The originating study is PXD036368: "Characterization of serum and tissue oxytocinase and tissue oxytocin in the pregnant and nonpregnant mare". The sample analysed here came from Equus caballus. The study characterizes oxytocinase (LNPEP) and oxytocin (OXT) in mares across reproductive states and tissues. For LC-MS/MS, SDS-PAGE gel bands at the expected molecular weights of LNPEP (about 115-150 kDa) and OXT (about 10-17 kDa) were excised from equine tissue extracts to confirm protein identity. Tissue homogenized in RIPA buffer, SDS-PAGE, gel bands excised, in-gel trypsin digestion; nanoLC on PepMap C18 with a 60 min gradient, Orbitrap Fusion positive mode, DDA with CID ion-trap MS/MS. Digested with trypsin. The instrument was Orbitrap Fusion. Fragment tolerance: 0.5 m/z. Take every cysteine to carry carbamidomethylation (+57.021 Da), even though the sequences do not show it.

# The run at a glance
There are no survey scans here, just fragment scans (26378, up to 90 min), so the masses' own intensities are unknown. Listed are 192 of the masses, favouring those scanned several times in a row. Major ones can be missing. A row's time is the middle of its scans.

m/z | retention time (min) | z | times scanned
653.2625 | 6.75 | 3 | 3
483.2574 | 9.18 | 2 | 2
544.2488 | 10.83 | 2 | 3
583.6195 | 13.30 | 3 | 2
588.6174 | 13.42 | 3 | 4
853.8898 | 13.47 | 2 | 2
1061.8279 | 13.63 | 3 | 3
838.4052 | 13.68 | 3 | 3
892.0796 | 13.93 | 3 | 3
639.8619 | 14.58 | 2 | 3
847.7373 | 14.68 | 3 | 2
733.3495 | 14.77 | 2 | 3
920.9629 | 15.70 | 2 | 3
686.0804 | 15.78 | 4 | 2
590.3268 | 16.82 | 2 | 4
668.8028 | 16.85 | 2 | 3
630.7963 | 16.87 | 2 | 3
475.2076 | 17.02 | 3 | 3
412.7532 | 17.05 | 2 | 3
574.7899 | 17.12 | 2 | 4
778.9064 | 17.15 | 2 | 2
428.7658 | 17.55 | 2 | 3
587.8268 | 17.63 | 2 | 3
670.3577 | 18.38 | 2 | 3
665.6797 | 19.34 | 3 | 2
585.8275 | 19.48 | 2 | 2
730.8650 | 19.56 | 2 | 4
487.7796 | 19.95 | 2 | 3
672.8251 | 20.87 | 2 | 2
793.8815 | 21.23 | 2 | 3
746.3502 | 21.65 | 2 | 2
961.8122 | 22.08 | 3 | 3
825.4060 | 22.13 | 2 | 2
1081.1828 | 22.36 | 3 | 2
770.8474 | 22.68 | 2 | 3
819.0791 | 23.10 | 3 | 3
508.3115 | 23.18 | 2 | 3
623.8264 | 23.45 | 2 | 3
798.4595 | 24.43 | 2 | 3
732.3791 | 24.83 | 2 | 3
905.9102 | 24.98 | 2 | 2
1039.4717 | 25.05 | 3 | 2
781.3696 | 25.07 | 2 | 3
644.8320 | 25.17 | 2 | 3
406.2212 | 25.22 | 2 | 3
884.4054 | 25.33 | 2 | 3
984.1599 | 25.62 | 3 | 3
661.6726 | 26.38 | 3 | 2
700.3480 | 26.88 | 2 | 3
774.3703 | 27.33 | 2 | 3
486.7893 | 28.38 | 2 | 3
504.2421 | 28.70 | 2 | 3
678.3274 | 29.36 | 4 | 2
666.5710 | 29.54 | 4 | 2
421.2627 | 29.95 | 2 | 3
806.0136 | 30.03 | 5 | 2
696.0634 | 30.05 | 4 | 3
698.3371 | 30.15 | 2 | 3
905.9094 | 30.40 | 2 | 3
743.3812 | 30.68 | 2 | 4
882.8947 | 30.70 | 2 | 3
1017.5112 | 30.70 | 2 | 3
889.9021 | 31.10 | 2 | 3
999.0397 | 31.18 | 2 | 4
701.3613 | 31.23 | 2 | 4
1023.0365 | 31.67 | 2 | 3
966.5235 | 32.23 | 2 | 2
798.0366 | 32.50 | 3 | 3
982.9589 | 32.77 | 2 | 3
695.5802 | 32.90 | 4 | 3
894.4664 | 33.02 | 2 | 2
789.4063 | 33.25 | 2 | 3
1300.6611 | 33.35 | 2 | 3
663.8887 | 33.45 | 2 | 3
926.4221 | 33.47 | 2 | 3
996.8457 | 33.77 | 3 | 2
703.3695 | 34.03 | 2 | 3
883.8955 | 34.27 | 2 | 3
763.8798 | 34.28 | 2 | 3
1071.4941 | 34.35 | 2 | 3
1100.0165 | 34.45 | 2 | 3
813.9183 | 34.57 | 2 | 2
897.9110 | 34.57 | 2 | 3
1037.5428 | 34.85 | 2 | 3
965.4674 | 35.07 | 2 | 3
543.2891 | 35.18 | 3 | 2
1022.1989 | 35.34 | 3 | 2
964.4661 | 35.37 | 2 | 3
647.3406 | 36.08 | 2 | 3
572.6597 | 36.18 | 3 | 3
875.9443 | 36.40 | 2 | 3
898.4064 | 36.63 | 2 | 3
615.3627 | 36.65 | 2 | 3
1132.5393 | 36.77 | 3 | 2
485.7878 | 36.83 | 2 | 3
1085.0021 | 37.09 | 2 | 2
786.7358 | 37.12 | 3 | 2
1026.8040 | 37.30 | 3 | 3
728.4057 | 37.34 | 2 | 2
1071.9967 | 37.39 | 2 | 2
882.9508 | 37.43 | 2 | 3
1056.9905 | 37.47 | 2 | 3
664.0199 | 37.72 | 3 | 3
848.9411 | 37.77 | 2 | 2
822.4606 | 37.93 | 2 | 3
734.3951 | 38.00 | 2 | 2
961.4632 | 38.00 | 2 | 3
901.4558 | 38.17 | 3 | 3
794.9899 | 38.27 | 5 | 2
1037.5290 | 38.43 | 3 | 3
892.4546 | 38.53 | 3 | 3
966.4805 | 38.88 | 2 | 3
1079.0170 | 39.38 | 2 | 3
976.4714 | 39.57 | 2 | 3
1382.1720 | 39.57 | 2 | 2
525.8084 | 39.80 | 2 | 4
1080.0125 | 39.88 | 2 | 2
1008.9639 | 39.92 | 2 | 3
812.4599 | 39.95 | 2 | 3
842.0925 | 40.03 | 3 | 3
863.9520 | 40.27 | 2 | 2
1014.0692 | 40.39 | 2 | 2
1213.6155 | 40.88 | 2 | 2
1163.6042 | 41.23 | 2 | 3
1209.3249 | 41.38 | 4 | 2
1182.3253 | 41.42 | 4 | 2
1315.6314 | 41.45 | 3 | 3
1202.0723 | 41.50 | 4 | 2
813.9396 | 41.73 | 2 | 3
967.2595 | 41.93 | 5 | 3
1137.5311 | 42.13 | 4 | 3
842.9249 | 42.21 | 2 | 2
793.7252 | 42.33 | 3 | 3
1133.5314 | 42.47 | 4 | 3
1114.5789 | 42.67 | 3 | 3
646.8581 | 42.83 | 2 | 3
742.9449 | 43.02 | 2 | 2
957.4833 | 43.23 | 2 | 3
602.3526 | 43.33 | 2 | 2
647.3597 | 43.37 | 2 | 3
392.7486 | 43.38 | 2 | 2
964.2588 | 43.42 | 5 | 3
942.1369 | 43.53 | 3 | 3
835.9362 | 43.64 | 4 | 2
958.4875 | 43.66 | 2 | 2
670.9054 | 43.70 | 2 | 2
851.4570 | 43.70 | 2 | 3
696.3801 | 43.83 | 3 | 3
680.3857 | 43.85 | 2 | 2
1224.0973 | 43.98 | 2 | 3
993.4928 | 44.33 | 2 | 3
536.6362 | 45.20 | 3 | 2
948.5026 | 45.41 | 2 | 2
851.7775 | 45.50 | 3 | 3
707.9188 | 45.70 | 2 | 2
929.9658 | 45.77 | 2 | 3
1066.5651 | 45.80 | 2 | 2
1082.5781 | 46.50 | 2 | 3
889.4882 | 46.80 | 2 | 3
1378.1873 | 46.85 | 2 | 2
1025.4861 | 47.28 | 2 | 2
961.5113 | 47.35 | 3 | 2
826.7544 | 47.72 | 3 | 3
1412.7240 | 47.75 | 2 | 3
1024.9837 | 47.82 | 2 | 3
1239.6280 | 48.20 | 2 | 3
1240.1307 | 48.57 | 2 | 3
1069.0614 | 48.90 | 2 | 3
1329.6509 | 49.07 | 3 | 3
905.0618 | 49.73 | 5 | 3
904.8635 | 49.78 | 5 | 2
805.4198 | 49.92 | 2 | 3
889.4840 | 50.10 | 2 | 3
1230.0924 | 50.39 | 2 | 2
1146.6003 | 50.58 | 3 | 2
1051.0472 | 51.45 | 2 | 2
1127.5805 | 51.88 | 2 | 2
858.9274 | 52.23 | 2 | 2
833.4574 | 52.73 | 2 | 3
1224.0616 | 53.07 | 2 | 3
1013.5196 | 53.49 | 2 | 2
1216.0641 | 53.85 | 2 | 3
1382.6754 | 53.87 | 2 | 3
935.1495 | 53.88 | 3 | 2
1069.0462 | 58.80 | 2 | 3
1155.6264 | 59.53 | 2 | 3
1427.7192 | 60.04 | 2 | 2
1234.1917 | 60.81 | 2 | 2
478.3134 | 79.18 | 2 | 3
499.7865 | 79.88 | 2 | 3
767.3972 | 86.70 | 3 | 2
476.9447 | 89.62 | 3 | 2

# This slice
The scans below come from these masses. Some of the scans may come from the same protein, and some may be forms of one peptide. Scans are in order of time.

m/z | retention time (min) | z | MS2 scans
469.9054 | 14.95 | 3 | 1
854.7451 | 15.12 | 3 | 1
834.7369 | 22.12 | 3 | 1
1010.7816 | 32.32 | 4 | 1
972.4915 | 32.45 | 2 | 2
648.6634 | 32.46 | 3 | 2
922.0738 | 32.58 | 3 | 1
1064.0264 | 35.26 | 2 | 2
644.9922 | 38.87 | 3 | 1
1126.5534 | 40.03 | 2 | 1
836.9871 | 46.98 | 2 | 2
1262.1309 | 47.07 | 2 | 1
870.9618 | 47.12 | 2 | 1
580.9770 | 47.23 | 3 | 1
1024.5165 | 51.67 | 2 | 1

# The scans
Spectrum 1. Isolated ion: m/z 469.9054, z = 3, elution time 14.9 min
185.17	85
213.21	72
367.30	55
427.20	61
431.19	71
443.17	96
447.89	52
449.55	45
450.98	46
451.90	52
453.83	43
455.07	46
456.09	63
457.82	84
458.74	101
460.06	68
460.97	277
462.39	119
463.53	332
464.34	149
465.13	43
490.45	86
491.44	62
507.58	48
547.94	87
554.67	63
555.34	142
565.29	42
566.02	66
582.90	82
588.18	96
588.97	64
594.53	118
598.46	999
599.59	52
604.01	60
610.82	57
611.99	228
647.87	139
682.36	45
First choice: LVNERNEWYGK
Conf.: very high, 99%
From: Golgin A2 (GOLGA2, F6VC79)
Peak assignments: y9^2+ 598.46 | y10^2+ 647.87 | a2 185.17 | b2 213.21 | b4 456.09 | y5 682.36

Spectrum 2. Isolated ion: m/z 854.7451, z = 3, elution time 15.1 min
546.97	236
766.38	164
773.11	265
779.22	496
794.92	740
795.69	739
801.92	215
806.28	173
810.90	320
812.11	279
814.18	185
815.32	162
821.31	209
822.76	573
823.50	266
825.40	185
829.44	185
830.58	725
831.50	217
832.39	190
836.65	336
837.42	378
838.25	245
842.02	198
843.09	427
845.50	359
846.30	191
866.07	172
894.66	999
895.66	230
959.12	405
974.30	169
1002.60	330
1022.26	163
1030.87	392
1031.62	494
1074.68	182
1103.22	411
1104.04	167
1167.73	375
First choice: VEEGSGSEGAAPGAAAEPGVGPGREPAR
Conf.: high, 90%
From: TBC1 domain family member 2B (TBC1D2B, A0A9L0SZU8)
Peak assignments: y20^2+ 894.66 | y17^2+ 794.92 | y18^2+ 830.58 | y25^2+ 1103.22 | y21^2+ 959.12 | y23^2+ 1030.87 | y26^2+ 1167.73 | y22^2+ 1002.60 | y11^2+ 546.97 | y24^2+ or y11-18 1074.68 | y19^2+ 866.07 | b11 974.30

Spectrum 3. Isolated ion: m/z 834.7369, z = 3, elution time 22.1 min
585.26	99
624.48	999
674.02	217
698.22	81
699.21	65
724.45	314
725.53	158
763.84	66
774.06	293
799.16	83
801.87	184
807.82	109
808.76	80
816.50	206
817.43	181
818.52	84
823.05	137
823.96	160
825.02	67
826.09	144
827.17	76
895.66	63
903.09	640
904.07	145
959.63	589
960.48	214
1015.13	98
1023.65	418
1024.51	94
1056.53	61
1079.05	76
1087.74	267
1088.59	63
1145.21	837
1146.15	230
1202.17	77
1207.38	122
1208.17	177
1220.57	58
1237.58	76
First choice: VNDQQLEEVTVPSEGDREATGTK
Conf.: very high, 99%
From: A-kinase anchoring protein 12 (AKAP12, A0A3Q2H659)
Peak assignments: y12^2+ 624.48 | y21^2+ 1145.21 | y17^2+ 903.09 | y18^2+ 959.63 | y19^2+ 1023.65 | y14^2+ 724.45 | y15^2+ 774.06 | y20^2+ 1087.74 | y13^2+ 674.02 | y22^3+ 801.87 | b5 585.26 | b6 698.22 | y22^2+ 1202.17 | b11-18 1237.58 | y21^3+ 763.84

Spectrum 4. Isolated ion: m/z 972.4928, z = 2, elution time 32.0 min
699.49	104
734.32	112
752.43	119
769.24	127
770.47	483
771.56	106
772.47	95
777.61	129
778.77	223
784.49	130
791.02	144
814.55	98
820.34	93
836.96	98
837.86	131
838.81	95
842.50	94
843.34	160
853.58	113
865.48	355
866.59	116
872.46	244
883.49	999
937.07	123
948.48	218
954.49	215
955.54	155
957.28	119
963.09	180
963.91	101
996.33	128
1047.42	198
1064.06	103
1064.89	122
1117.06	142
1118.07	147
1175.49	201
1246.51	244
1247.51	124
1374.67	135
First choice: SLAGQLQAQVQDNESLSR
Conf.: high, 90%
From: Golgin A2 (GOLGA2, F6VC79)
Peak assignments: y11 1246.51 | y16^2+ 872.46 | y8 948.48 | y10 1175.49 | y9 1047.42 | y12 1374.67 | b10 996.33 | b8 769.24 | y11 M+1 1247.51 | b8-17 752.43 | y15^2+ 836.96 | y7 820.34

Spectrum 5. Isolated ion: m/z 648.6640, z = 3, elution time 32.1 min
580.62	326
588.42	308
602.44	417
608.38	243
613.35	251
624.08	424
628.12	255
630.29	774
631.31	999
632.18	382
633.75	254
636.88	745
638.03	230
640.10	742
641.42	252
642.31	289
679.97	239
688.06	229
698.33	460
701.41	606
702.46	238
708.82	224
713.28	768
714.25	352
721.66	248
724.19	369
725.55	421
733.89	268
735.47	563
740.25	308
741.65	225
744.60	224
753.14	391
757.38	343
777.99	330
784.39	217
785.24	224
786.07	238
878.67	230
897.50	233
First choice: SLAGQLQAQVQDNESLSR
Conf.: high, 90%
From: Golgin A2 (GOLGA2, F6VC79)
Peak assignments: b7 698.33 | y11^2+ 624.08 | y10^2+ 588.42 | b9 897.50 | y12^2+ 688.06 | y13^2+ 744.60

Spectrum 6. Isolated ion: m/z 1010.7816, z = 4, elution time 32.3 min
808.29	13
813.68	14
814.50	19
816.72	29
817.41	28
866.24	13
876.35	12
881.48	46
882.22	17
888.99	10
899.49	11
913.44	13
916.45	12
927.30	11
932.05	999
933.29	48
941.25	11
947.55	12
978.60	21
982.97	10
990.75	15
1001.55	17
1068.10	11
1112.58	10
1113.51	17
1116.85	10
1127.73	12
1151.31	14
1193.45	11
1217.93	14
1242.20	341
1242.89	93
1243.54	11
First choice: none found

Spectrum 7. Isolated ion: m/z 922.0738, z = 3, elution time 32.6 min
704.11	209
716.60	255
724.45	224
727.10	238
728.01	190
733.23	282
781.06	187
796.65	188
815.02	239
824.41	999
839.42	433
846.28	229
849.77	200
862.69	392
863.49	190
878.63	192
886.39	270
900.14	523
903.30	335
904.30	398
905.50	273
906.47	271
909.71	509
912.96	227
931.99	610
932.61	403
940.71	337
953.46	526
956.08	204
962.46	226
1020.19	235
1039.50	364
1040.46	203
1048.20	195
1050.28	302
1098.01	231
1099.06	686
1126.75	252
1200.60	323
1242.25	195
First choice: HSVNNPYSQFQEEYSLDDVM[+15.9949]TSR as its M+2 isotope
Conf.: high, 90%
From: Sterol carrier protein 2 (SCP2, A0A9L0RZ58)
Peak assignments: y7 839.42 | y15^2+ 932.61 | b14^2+ 862.69 | y9 1039.50 | b20^2+ 1200.60 | b12^2+ 716.60 | b17^2+ 1020.19 | b16^2+ 962.46 | y6 724.45 | y9 M+1 1040.46 | b21-18^2+ 1242.25 | b13^2+ 781.06

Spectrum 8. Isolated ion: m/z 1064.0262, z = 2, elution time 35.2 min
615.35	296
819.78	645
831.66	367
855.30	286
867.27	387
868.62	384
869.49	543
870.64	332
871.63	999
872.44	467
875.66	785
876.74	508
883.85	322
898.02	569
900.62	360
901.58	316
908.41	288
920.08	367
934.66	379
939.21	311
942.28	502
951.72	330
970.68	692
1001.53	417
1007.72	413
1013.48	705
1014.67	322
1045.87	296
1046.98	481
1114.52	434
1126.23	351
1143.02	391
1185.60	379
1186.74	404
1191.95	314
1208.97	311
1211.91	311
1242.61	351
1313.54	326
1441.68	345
First choice: DSNQQLQQALEEQAQLQR
Conf.: high, 90%
From: Golgin A2 (GOLGA2, F6VC79)
Peak assignments: b9 1013.48 | b8 942.28 | y9 1114.52 | y8 1001.53 | y10 1185.60 | y12 1441.68 | y11 1313.54 | b9 M+1 1014.67 | y5 615.35 | y7-17 855.30

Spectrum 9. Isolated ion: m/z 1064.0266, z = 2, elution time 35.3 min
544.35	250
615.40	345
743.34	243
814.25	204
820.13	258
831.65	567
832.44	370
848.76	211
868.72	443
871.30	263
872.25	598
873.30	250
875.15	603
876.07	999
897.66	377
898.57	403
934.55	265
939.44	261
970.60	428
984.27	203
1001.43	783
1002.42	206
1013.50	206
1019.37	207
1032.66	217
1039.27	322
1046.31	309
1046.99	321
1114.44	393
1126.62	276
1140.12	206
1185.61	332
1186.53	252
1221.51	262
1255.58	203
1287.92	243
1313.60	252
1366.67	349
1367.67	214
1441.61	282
Same precursor as scan 8 and at about the same time. Recurring here: that scan's b9, y5, y8, y9, y10, y11 and y12.
First choice: DSNQQLQQALEEQAQLQR
Conf.: very high, 99%
From: Golgin A2 (GOLGA2, F6VC79)
Peak assignments: y8 1001.43 | y7 872.25 | y9 1114.44 | y5 615.40 | y10 1185.61 | y12 1441.61 | b10 1126.62 | y11 1313.60 | y10 M+1 1186.53 | y7 M+1 873.30 | y4 544.35 | y6 743.34 | b9 1013.50 | y8 M+1 1002.42 | b7 814.25 | b11 1255.58 | y8-17 984.27

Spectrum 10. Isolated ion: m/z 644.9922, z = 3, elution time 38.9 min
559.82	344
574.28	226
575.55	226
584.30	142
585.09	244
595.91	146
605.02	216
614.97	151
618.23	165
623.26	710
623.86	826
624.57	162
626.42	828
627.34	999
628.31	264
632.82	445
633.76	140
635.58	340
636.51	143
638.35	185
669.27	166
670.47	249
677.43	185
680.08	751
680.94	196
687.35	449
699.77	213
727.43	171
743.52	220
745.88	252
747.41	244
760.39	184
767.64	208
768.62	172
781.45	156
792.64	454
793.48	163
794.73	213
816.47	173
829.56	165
First choice: not identified

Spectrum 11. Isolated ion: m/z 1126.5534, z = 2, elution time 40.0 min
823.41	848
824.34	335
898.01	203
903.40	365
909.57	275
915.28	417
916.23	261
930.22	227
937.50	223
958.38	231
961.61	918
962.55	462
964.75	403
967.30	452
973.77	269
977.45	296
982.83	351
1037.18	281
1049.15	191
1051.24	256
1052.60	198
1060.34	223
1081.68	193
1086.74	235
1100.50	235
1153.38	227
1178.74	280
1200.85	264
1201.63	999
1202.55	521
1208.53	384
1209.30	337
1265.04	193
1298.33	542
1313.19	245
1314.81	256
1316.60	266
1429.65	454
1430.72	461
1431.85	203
First choice: AVEILAQEM[+15.9949]VTDLPSSFEEK
Conf.: high, 90%
From: Sterol carrier protein 2 (SCP2, A0A9L0RZ58)
Peak assignments: b11 1201.63 | y7 823.41 | b11 M+1 1202.55 | b13 M+1 1430.72 | b13 1429.65 | y7 M+1 824.34 | b12 1316.60 | y9 1051.24 | b10 1100.50

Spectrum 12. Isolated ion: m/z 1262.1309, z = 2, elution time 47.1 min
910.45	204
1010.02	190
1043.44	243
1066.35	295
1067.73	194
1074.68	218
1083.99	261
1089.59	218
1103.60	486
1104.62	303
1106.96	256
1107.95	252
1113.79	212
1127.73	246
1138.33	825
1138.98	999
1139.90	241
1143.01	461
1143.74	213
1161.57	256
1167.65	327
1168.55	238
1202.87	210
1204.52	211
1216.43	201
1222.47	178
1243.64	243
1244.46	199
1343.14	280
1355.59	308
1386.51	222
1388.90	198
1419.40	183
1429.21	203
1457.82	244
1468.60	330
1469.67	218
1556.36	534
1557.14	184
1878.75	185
First choice: TTDPETPVTLLSSDGVVLASYDSR
Conf.: moderate, 80%
Close rivals: something unlisted (very low, 20%)
From: Platelet-derived growth factor receptor alpha (PDGFRA, F7A2X2), if the peptide is right
Peak assignments: y21^2+ 1103.60 | y14 1468.60 | y13 1355.59 | y10 1066.35 | b14 1457.82 | y14 M+1 1469.67 | y8 910.45 | y18 or b19-18 1878.75

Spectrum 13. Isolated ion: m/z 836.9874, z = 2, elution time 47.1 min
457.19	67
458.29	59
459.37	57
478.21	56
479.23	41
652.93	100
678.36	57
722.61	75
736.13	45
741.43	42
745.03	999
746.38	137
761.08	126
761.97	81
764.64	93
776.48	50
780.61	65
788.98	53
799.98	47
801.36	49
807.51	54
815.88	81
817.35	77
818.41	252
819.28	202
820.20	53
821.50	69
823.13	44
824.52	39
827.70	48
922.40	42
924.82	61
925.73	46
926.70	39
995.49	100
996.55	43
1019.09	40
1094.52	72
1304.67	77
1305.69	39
First choice: IAPSPIVSSGPFLFIK
Conf.: high, 90%
From: Neuropilin (NRP1, A0A5F5PWG4)
Peak assignments: y14^2+ 745.03 | y6-18 746.38 | y12^2+ 652.93 | y9 995.49 | y12 1304.67 | y10 1094.52 | y7 821.50 | y15^2+ 780.61 | b7 678.36 | y9 M+1 996.55 | a9 824.52 | y12 M+1 1305.69

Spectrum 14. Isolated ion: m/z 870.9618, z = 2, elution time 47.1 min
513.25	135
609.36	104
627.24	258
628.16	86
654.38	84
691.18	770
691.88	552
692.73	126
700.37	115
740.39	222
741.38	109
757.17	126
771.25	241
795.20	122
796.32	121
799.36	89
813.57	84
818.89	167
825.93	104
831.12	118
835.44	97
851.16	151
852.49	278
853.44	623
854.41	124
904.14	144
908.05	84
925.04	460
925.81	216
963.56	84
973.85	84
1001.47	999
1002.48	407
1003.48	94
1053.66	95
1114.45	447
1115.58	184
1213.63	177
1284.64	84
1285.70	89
First choice: DLLDAVLPHLYNETK
Conf.: very high, 99%
From: Cullin associated and neddylation dissociated 1 (CAND1, F7BH96)
Peak assignments: y8 1001.47 | y9 1114.45 | y8 M+1 1002.48 | b6 627.24 | b7 740.39 | y9 M+1 1115.58 | y10 1213.63 | y12^2+ 700.37 | b7 M+1 741.38 | b6-18 609.36 | b6 M+1 628.16 | y11 1284.64 | y14^2+ 813.57 | y5 654.38

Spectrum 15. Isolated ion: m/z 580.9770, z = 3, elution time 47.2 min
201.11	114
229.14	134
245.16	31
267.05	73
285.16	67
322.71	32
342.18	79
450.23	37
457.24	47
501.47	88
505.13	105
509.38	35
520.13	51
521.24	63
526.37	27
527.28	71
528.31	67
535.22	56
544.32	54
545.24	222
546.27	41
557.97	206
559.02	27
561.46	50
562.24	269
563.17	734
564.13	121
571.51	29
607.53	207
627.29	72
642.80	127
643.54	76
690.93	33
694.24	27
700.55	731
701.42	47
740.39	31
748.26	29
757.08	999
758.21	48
The same neutral mass as scan 14, at another charge and at about the same time. The peaks in common include scan 14's b6, b7 and y12^2+.
First choice: DLLDAVLPHLYNETK
Conf.: very high, 99%
From: Cullin associated and neddylation dissociated 1 (CAND1, F7BH96)
Peak assignments: y13^2+ 757.08 | y12^2+ 700.55 | y10^2+ 607.53 | y9^2+ 557.97 | b2 229.14 | y11^2+ 642.80 | a2 201.11 | y13^3+ 505.13 | y8^2+ 501.47 | b3 342.18 | b6 627.29 | b10^2+ 544.32 | b4 457.24 | b7 740.39

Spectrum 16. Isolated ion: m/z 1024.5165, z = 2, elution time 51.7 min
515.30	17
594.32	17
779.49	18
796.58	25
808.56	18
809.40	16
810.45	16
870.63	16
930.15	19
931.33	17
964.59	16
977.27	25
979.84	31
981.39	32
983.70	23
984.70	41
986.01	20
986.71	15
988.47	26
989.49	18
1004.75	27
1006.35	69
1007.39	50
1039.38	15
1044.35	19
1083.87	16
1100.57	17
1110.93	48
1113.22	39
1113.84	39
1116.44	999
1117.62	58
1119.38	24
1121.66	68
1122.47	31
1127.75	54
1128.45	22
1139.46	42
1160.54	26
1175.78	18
First choice: unknown

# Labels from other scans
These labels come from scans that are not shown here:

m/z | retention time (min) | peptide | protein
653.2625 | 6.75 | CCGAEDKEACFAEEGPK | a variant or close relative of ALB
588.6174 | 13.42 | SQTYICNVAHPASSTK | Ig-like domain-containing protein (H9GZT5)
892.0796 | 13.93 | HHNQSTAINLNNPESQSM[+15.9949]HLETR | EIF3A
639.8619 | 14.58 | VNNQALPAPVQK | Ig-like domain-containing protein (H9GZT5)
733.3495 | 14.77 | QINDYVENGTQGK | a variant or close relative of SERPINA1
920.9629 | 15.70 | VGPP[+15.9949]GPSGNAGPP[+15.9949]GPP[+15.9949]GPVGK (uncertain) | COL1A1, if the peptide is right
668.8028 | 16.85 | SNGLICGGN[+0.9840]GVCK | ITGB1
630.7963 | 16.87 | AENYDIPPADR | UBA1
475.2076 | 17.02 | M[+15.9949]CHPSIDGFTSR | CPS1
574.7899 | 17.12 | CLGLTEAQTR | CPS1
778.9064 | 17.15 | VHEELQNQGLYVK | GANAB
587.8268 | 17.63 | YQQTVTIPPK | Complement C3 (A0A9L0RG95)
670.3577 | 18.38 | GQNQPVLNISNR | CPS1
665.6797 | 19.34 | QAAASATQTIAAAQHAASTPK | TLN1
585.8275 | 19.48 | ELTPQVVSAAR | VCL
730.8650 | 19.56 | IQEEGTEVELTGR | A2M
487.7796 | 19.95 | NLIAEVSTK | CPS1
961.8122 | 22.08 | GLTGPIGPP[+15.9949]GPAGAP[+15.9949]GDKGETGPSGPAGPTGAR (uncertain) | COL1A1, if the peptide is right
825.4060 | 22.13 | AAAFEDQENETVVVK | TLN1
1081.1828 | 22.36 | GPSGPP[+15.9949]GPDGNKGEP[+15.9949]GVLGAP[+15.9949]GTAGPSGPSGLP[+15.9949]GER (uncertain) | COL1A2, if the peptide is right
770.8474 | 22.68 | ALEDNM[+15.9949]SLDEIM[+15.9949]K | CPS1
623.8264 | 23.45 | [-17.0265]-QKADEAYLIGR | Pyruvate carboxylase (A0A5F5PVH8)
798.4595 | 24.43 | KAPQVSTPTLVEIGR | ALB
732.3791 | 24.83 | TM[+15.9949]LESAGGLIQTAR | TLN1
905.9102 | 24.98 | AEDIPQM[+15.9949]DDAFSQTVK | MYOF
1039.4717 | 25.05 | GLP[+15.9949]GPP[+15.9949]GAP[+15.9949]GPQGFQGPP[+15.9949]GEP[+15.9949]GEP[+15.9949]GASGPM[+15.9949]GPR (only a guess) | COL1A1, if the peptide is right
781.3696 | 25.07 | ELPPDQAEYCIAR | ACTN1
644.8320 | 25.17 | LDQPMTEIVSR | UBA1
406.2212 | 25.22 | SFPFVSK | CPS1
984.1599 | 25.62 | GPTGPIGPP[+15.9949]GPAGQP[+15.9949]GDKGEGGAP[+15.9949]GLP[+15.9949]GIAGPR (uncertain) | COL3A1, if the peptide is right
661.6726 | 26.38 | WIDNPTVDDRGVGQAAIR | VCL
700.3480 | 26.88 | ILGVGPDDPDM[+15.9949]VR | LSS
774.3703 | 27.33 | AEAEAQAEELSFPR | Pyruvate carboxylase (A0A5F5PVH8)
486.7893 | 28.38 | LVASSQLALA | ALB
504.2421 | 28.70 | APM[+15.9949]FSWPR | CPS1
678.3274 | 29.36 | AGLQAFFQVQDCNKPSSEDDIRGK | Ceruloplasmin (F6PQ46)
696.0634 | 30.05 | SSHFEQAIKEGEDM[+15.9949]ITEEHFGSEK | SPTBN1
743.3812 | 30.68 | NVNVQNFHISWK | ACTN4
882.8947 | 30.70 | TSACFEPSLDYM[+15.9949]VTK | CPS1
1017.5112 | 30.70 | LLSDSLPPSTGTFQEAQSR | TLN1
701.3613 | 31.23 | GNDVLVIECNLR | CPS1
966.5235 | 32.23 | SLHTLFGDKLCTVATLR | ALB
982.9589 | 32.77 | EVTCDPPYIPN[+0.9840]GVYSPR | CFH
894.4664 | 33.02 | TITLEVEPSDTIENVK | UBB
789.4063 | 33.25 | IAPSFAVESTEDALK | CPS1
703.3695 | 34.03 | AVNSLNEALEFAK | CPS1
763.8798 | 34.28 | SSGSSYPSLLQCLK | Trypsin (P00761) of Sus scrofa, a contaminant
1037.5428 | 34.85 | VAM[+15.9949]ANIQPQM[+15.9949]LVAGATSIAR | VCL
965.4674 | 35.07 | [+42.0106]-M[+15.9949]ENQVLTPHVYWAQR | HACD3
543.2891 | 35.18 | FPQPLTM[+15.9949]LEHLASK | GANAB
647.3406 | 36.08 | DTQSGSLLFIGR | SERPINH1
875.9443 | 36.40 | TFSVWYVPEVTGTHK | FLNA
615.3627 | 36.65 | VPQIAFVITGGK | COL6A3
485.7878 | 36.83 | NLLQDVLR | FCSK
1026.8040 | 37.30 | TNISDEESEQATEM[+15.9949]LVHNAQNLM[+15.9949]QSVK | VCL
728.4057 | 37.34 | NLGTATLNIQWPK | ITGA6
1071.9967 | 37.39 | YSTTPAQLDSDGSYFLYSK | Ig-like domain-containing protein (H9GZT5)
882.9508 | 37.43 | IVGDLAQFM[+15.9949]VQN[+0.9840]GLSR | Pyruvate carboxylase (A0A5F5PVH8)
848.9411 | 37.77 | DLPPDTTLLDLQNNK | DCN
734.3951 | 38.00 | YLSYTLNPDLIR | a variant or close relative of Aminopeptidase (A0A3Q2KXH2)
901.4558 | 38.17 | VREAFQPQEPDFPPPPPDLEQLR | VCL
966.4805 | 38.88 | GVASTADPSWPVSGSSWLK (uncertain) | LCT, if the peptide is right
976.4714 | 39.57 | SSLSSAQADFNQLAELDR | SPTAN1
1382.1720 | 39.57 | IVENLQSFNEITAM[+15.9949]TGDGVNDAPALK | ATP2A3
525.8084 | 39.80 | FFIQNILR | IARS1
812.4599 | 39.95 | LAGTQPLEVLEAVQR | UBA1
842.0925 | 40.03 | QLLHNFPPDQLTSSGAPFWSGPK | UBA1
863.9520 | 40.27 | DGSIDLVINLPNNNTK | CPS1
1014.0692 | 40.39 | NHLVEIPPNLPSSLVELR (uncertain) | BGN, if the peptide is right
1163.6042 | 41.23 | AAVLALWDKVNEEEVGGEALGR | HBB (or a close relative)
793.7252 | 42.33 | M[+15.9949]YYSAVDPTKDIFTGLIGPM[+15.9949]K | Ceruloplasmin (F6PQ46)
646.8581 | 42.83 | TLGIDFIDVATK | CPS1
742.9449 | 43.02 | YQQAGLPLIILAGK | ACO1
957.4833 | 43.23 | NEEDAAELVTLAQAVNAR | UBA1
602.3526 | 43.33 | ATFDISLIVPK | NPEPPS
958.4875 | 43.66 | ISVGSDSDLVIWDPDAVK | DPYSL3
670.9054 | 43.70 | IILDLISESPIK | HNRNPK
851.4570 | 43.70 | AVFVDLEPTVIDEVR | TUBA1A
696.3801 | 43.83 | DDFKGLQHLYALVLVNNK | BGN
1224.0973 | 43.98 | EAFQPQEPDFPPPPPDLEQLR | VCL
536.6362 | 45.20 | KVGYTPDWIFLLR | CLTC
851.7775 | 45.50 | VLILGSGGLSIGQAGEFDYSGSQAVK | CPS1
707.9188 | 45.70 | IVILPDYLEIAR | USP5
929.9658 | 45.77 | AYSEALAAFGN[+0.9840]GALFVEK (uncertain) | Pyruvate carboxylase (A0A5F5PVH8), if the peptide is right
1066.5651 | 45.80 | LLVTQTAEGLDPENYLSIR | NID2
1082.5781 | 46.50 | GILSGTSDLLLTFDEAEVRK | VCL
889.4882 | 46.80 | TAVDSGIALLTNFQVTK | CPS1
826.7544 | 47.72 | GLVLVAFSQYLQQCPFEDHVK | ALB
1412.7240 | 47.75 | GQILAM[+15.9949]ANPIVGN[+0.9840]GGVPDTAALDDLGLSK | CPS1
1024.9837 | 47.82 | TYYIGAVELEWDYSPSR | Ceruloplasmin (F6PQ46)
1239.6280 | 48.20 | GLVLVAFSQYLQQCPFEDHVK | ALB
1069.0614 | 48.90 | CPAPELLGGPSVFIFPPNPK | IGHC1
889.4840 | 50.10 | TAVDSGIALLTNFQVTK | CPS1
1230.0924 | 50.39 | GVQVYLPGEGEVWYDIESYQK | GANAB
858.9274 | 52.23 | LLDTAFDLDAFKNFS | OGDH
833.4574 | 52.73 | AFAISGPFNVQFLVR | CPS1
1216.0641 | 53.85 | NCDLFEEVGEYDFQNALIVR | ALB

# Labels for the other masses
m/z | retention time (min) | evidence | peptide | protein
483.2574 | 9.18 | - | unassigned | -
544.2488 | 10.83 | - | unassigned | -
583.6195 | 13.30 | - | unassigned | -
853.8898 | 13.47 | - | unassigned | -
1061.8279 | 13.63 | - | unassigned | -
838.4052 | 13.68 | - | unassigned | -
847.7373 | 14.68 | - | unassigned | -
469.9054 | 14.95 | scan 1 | LVNERNEWYGK | GOLGA2
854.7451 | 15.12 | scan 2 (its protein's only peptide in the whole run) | VEEGSGSEGAAPGAAAEPGVGPGREPAR | TBC1D2B (rests on one peptide)
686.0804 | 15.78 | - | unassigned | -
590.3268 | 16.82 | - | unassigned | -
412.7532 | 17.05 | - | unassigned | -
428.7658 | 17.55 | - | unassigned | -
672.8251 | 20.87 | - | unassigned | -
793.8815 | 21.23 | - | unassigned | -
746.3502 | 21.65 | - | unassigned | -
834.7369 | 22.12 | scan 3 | VNDQQLEEVTVPSEGDREATGTK | AKAP12
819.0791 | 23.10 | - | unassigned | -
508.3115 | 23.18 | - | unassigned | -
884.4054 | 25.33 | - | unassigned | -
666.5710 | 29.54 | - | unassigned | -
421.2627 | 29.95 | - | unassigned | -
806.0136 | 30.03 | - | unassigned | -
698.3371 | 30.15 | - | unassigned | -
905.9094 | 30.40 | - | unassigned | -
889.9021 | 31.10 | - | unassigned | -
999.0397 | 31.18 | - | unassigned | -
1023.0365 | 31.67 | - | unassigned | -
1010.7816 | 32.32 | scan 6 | unassigned | -
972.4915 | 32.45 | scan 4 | SLAGQLQAQVQDNESLSR | GOLGA2
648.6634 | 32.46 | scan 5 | SLAGQLQAQVQDNESLSR | GOLGA2
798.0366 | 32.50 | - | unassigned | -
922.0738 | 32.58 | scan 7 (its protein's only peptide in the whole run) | HSVNNPYSQFQEEYSLDDVM[+15.9949]TSR as its M+2 isotope | SCP2 (rests on one peptide)
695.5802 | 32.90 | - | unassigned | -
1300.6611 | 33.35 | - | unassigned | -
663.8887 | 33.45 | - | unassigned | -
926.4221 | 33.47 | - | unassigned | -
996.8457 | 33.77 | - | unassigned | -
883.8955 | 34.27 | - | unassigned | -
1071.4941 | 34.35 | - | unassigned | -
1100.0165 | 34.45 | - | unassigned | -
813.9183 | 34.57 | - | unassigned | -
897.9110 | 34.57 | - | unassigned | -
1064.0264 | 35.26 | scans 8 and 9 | DSNQQLQQALEEQAQLQR | GOLGA2
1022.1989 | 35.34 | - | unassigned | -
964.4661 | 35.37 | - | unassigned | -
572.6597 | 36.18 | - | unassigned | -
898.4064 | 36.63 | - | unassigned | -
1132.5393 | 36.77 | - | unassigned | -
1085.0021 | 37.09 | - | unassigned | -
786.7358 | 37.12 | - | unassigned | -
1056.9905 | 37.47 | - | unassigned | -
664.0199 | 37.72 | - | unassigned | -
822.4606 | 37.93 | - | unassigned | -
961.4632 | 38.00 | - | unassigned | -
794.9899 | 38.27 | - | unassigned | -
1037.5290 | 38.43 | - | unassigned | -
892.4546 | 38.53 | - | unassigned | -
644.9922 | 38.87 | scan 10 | unassigned | -
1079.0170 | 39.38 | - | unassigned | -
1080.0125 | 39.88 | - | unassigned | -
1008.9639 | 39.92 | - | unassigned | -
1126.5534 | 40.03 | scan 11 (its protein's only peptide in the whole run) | AVEILAQEM[+15.9949]VTDLPSSFEEK | SCP2 (rests on one peptide)
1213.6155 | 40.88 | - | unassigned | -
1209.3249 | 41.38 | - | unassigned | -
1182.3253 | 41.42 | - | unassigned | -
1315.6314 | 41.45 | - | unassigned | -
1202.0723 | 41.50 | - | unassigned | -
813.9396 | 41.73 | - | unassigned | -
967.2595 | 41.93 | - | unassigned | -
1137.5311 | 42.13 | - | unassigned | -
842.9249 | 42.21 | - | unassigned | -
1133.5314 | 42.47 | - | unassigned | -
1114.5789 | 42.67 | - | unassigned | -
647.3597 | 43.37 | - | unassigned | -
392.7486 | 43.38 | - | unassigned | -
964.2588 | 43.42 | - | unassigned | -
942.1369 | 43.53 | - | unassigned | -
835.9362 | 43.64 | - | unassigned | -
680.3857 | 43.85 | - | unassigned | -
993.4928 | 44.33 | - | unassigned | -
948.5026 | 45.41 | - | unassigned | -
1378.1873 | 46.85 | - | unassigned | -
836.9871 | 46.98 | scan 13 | IAPSPIVSSGPFLFIK | NRP1
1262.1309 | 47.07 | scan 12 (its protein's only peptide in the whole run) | TTDPETPVTLLSSDGVVLASYDSR (uncertain) | PDGFRA, if the peptide is right (rests on one peptide)
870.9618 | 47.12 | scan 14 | DLLDAVLPHLYNETK | CAND1
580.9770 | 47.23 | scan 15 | DLLDAVLPHLYNETK | CAND1
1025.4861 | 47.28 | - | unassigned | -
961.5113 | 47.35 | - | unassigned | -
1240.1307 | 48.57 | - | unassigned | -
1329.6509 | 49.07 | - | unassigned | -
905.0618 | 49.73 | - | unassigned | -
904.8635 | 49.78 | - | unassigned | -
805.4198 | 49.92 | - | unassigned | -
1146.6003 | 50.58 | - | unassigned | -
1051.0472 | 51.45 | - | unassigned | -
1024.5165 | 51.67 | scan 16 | unassigned | -
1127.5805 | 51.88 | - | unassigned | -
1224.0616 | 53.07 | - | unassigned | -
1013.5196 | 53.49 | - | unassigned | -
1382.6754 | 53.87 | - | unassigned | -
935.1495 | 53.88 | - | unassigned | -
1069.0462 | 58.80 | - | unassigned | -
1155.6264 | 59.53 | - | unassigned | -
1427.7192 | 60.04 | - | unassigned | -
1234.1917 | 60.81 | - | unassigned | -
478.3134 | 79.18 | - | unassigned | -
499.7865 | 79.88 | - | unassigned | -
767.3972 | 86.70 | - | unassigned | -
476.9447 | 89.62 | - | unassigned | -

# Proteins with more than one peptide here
- Scans 1, 4, 5, 8 and 9: 3 peptides of Golgin A2 (GOLGA2, F6VC79). These scans cover residues 422-439, 540-557 and 944-954 of its 1059 residues.
- Scans 7 and 11: 2 peptides of Sterol carrier protein 2 (SCP2, A0A9L0RZ58). These scans cover residues 193-215 and 253-272 of its 549 residues.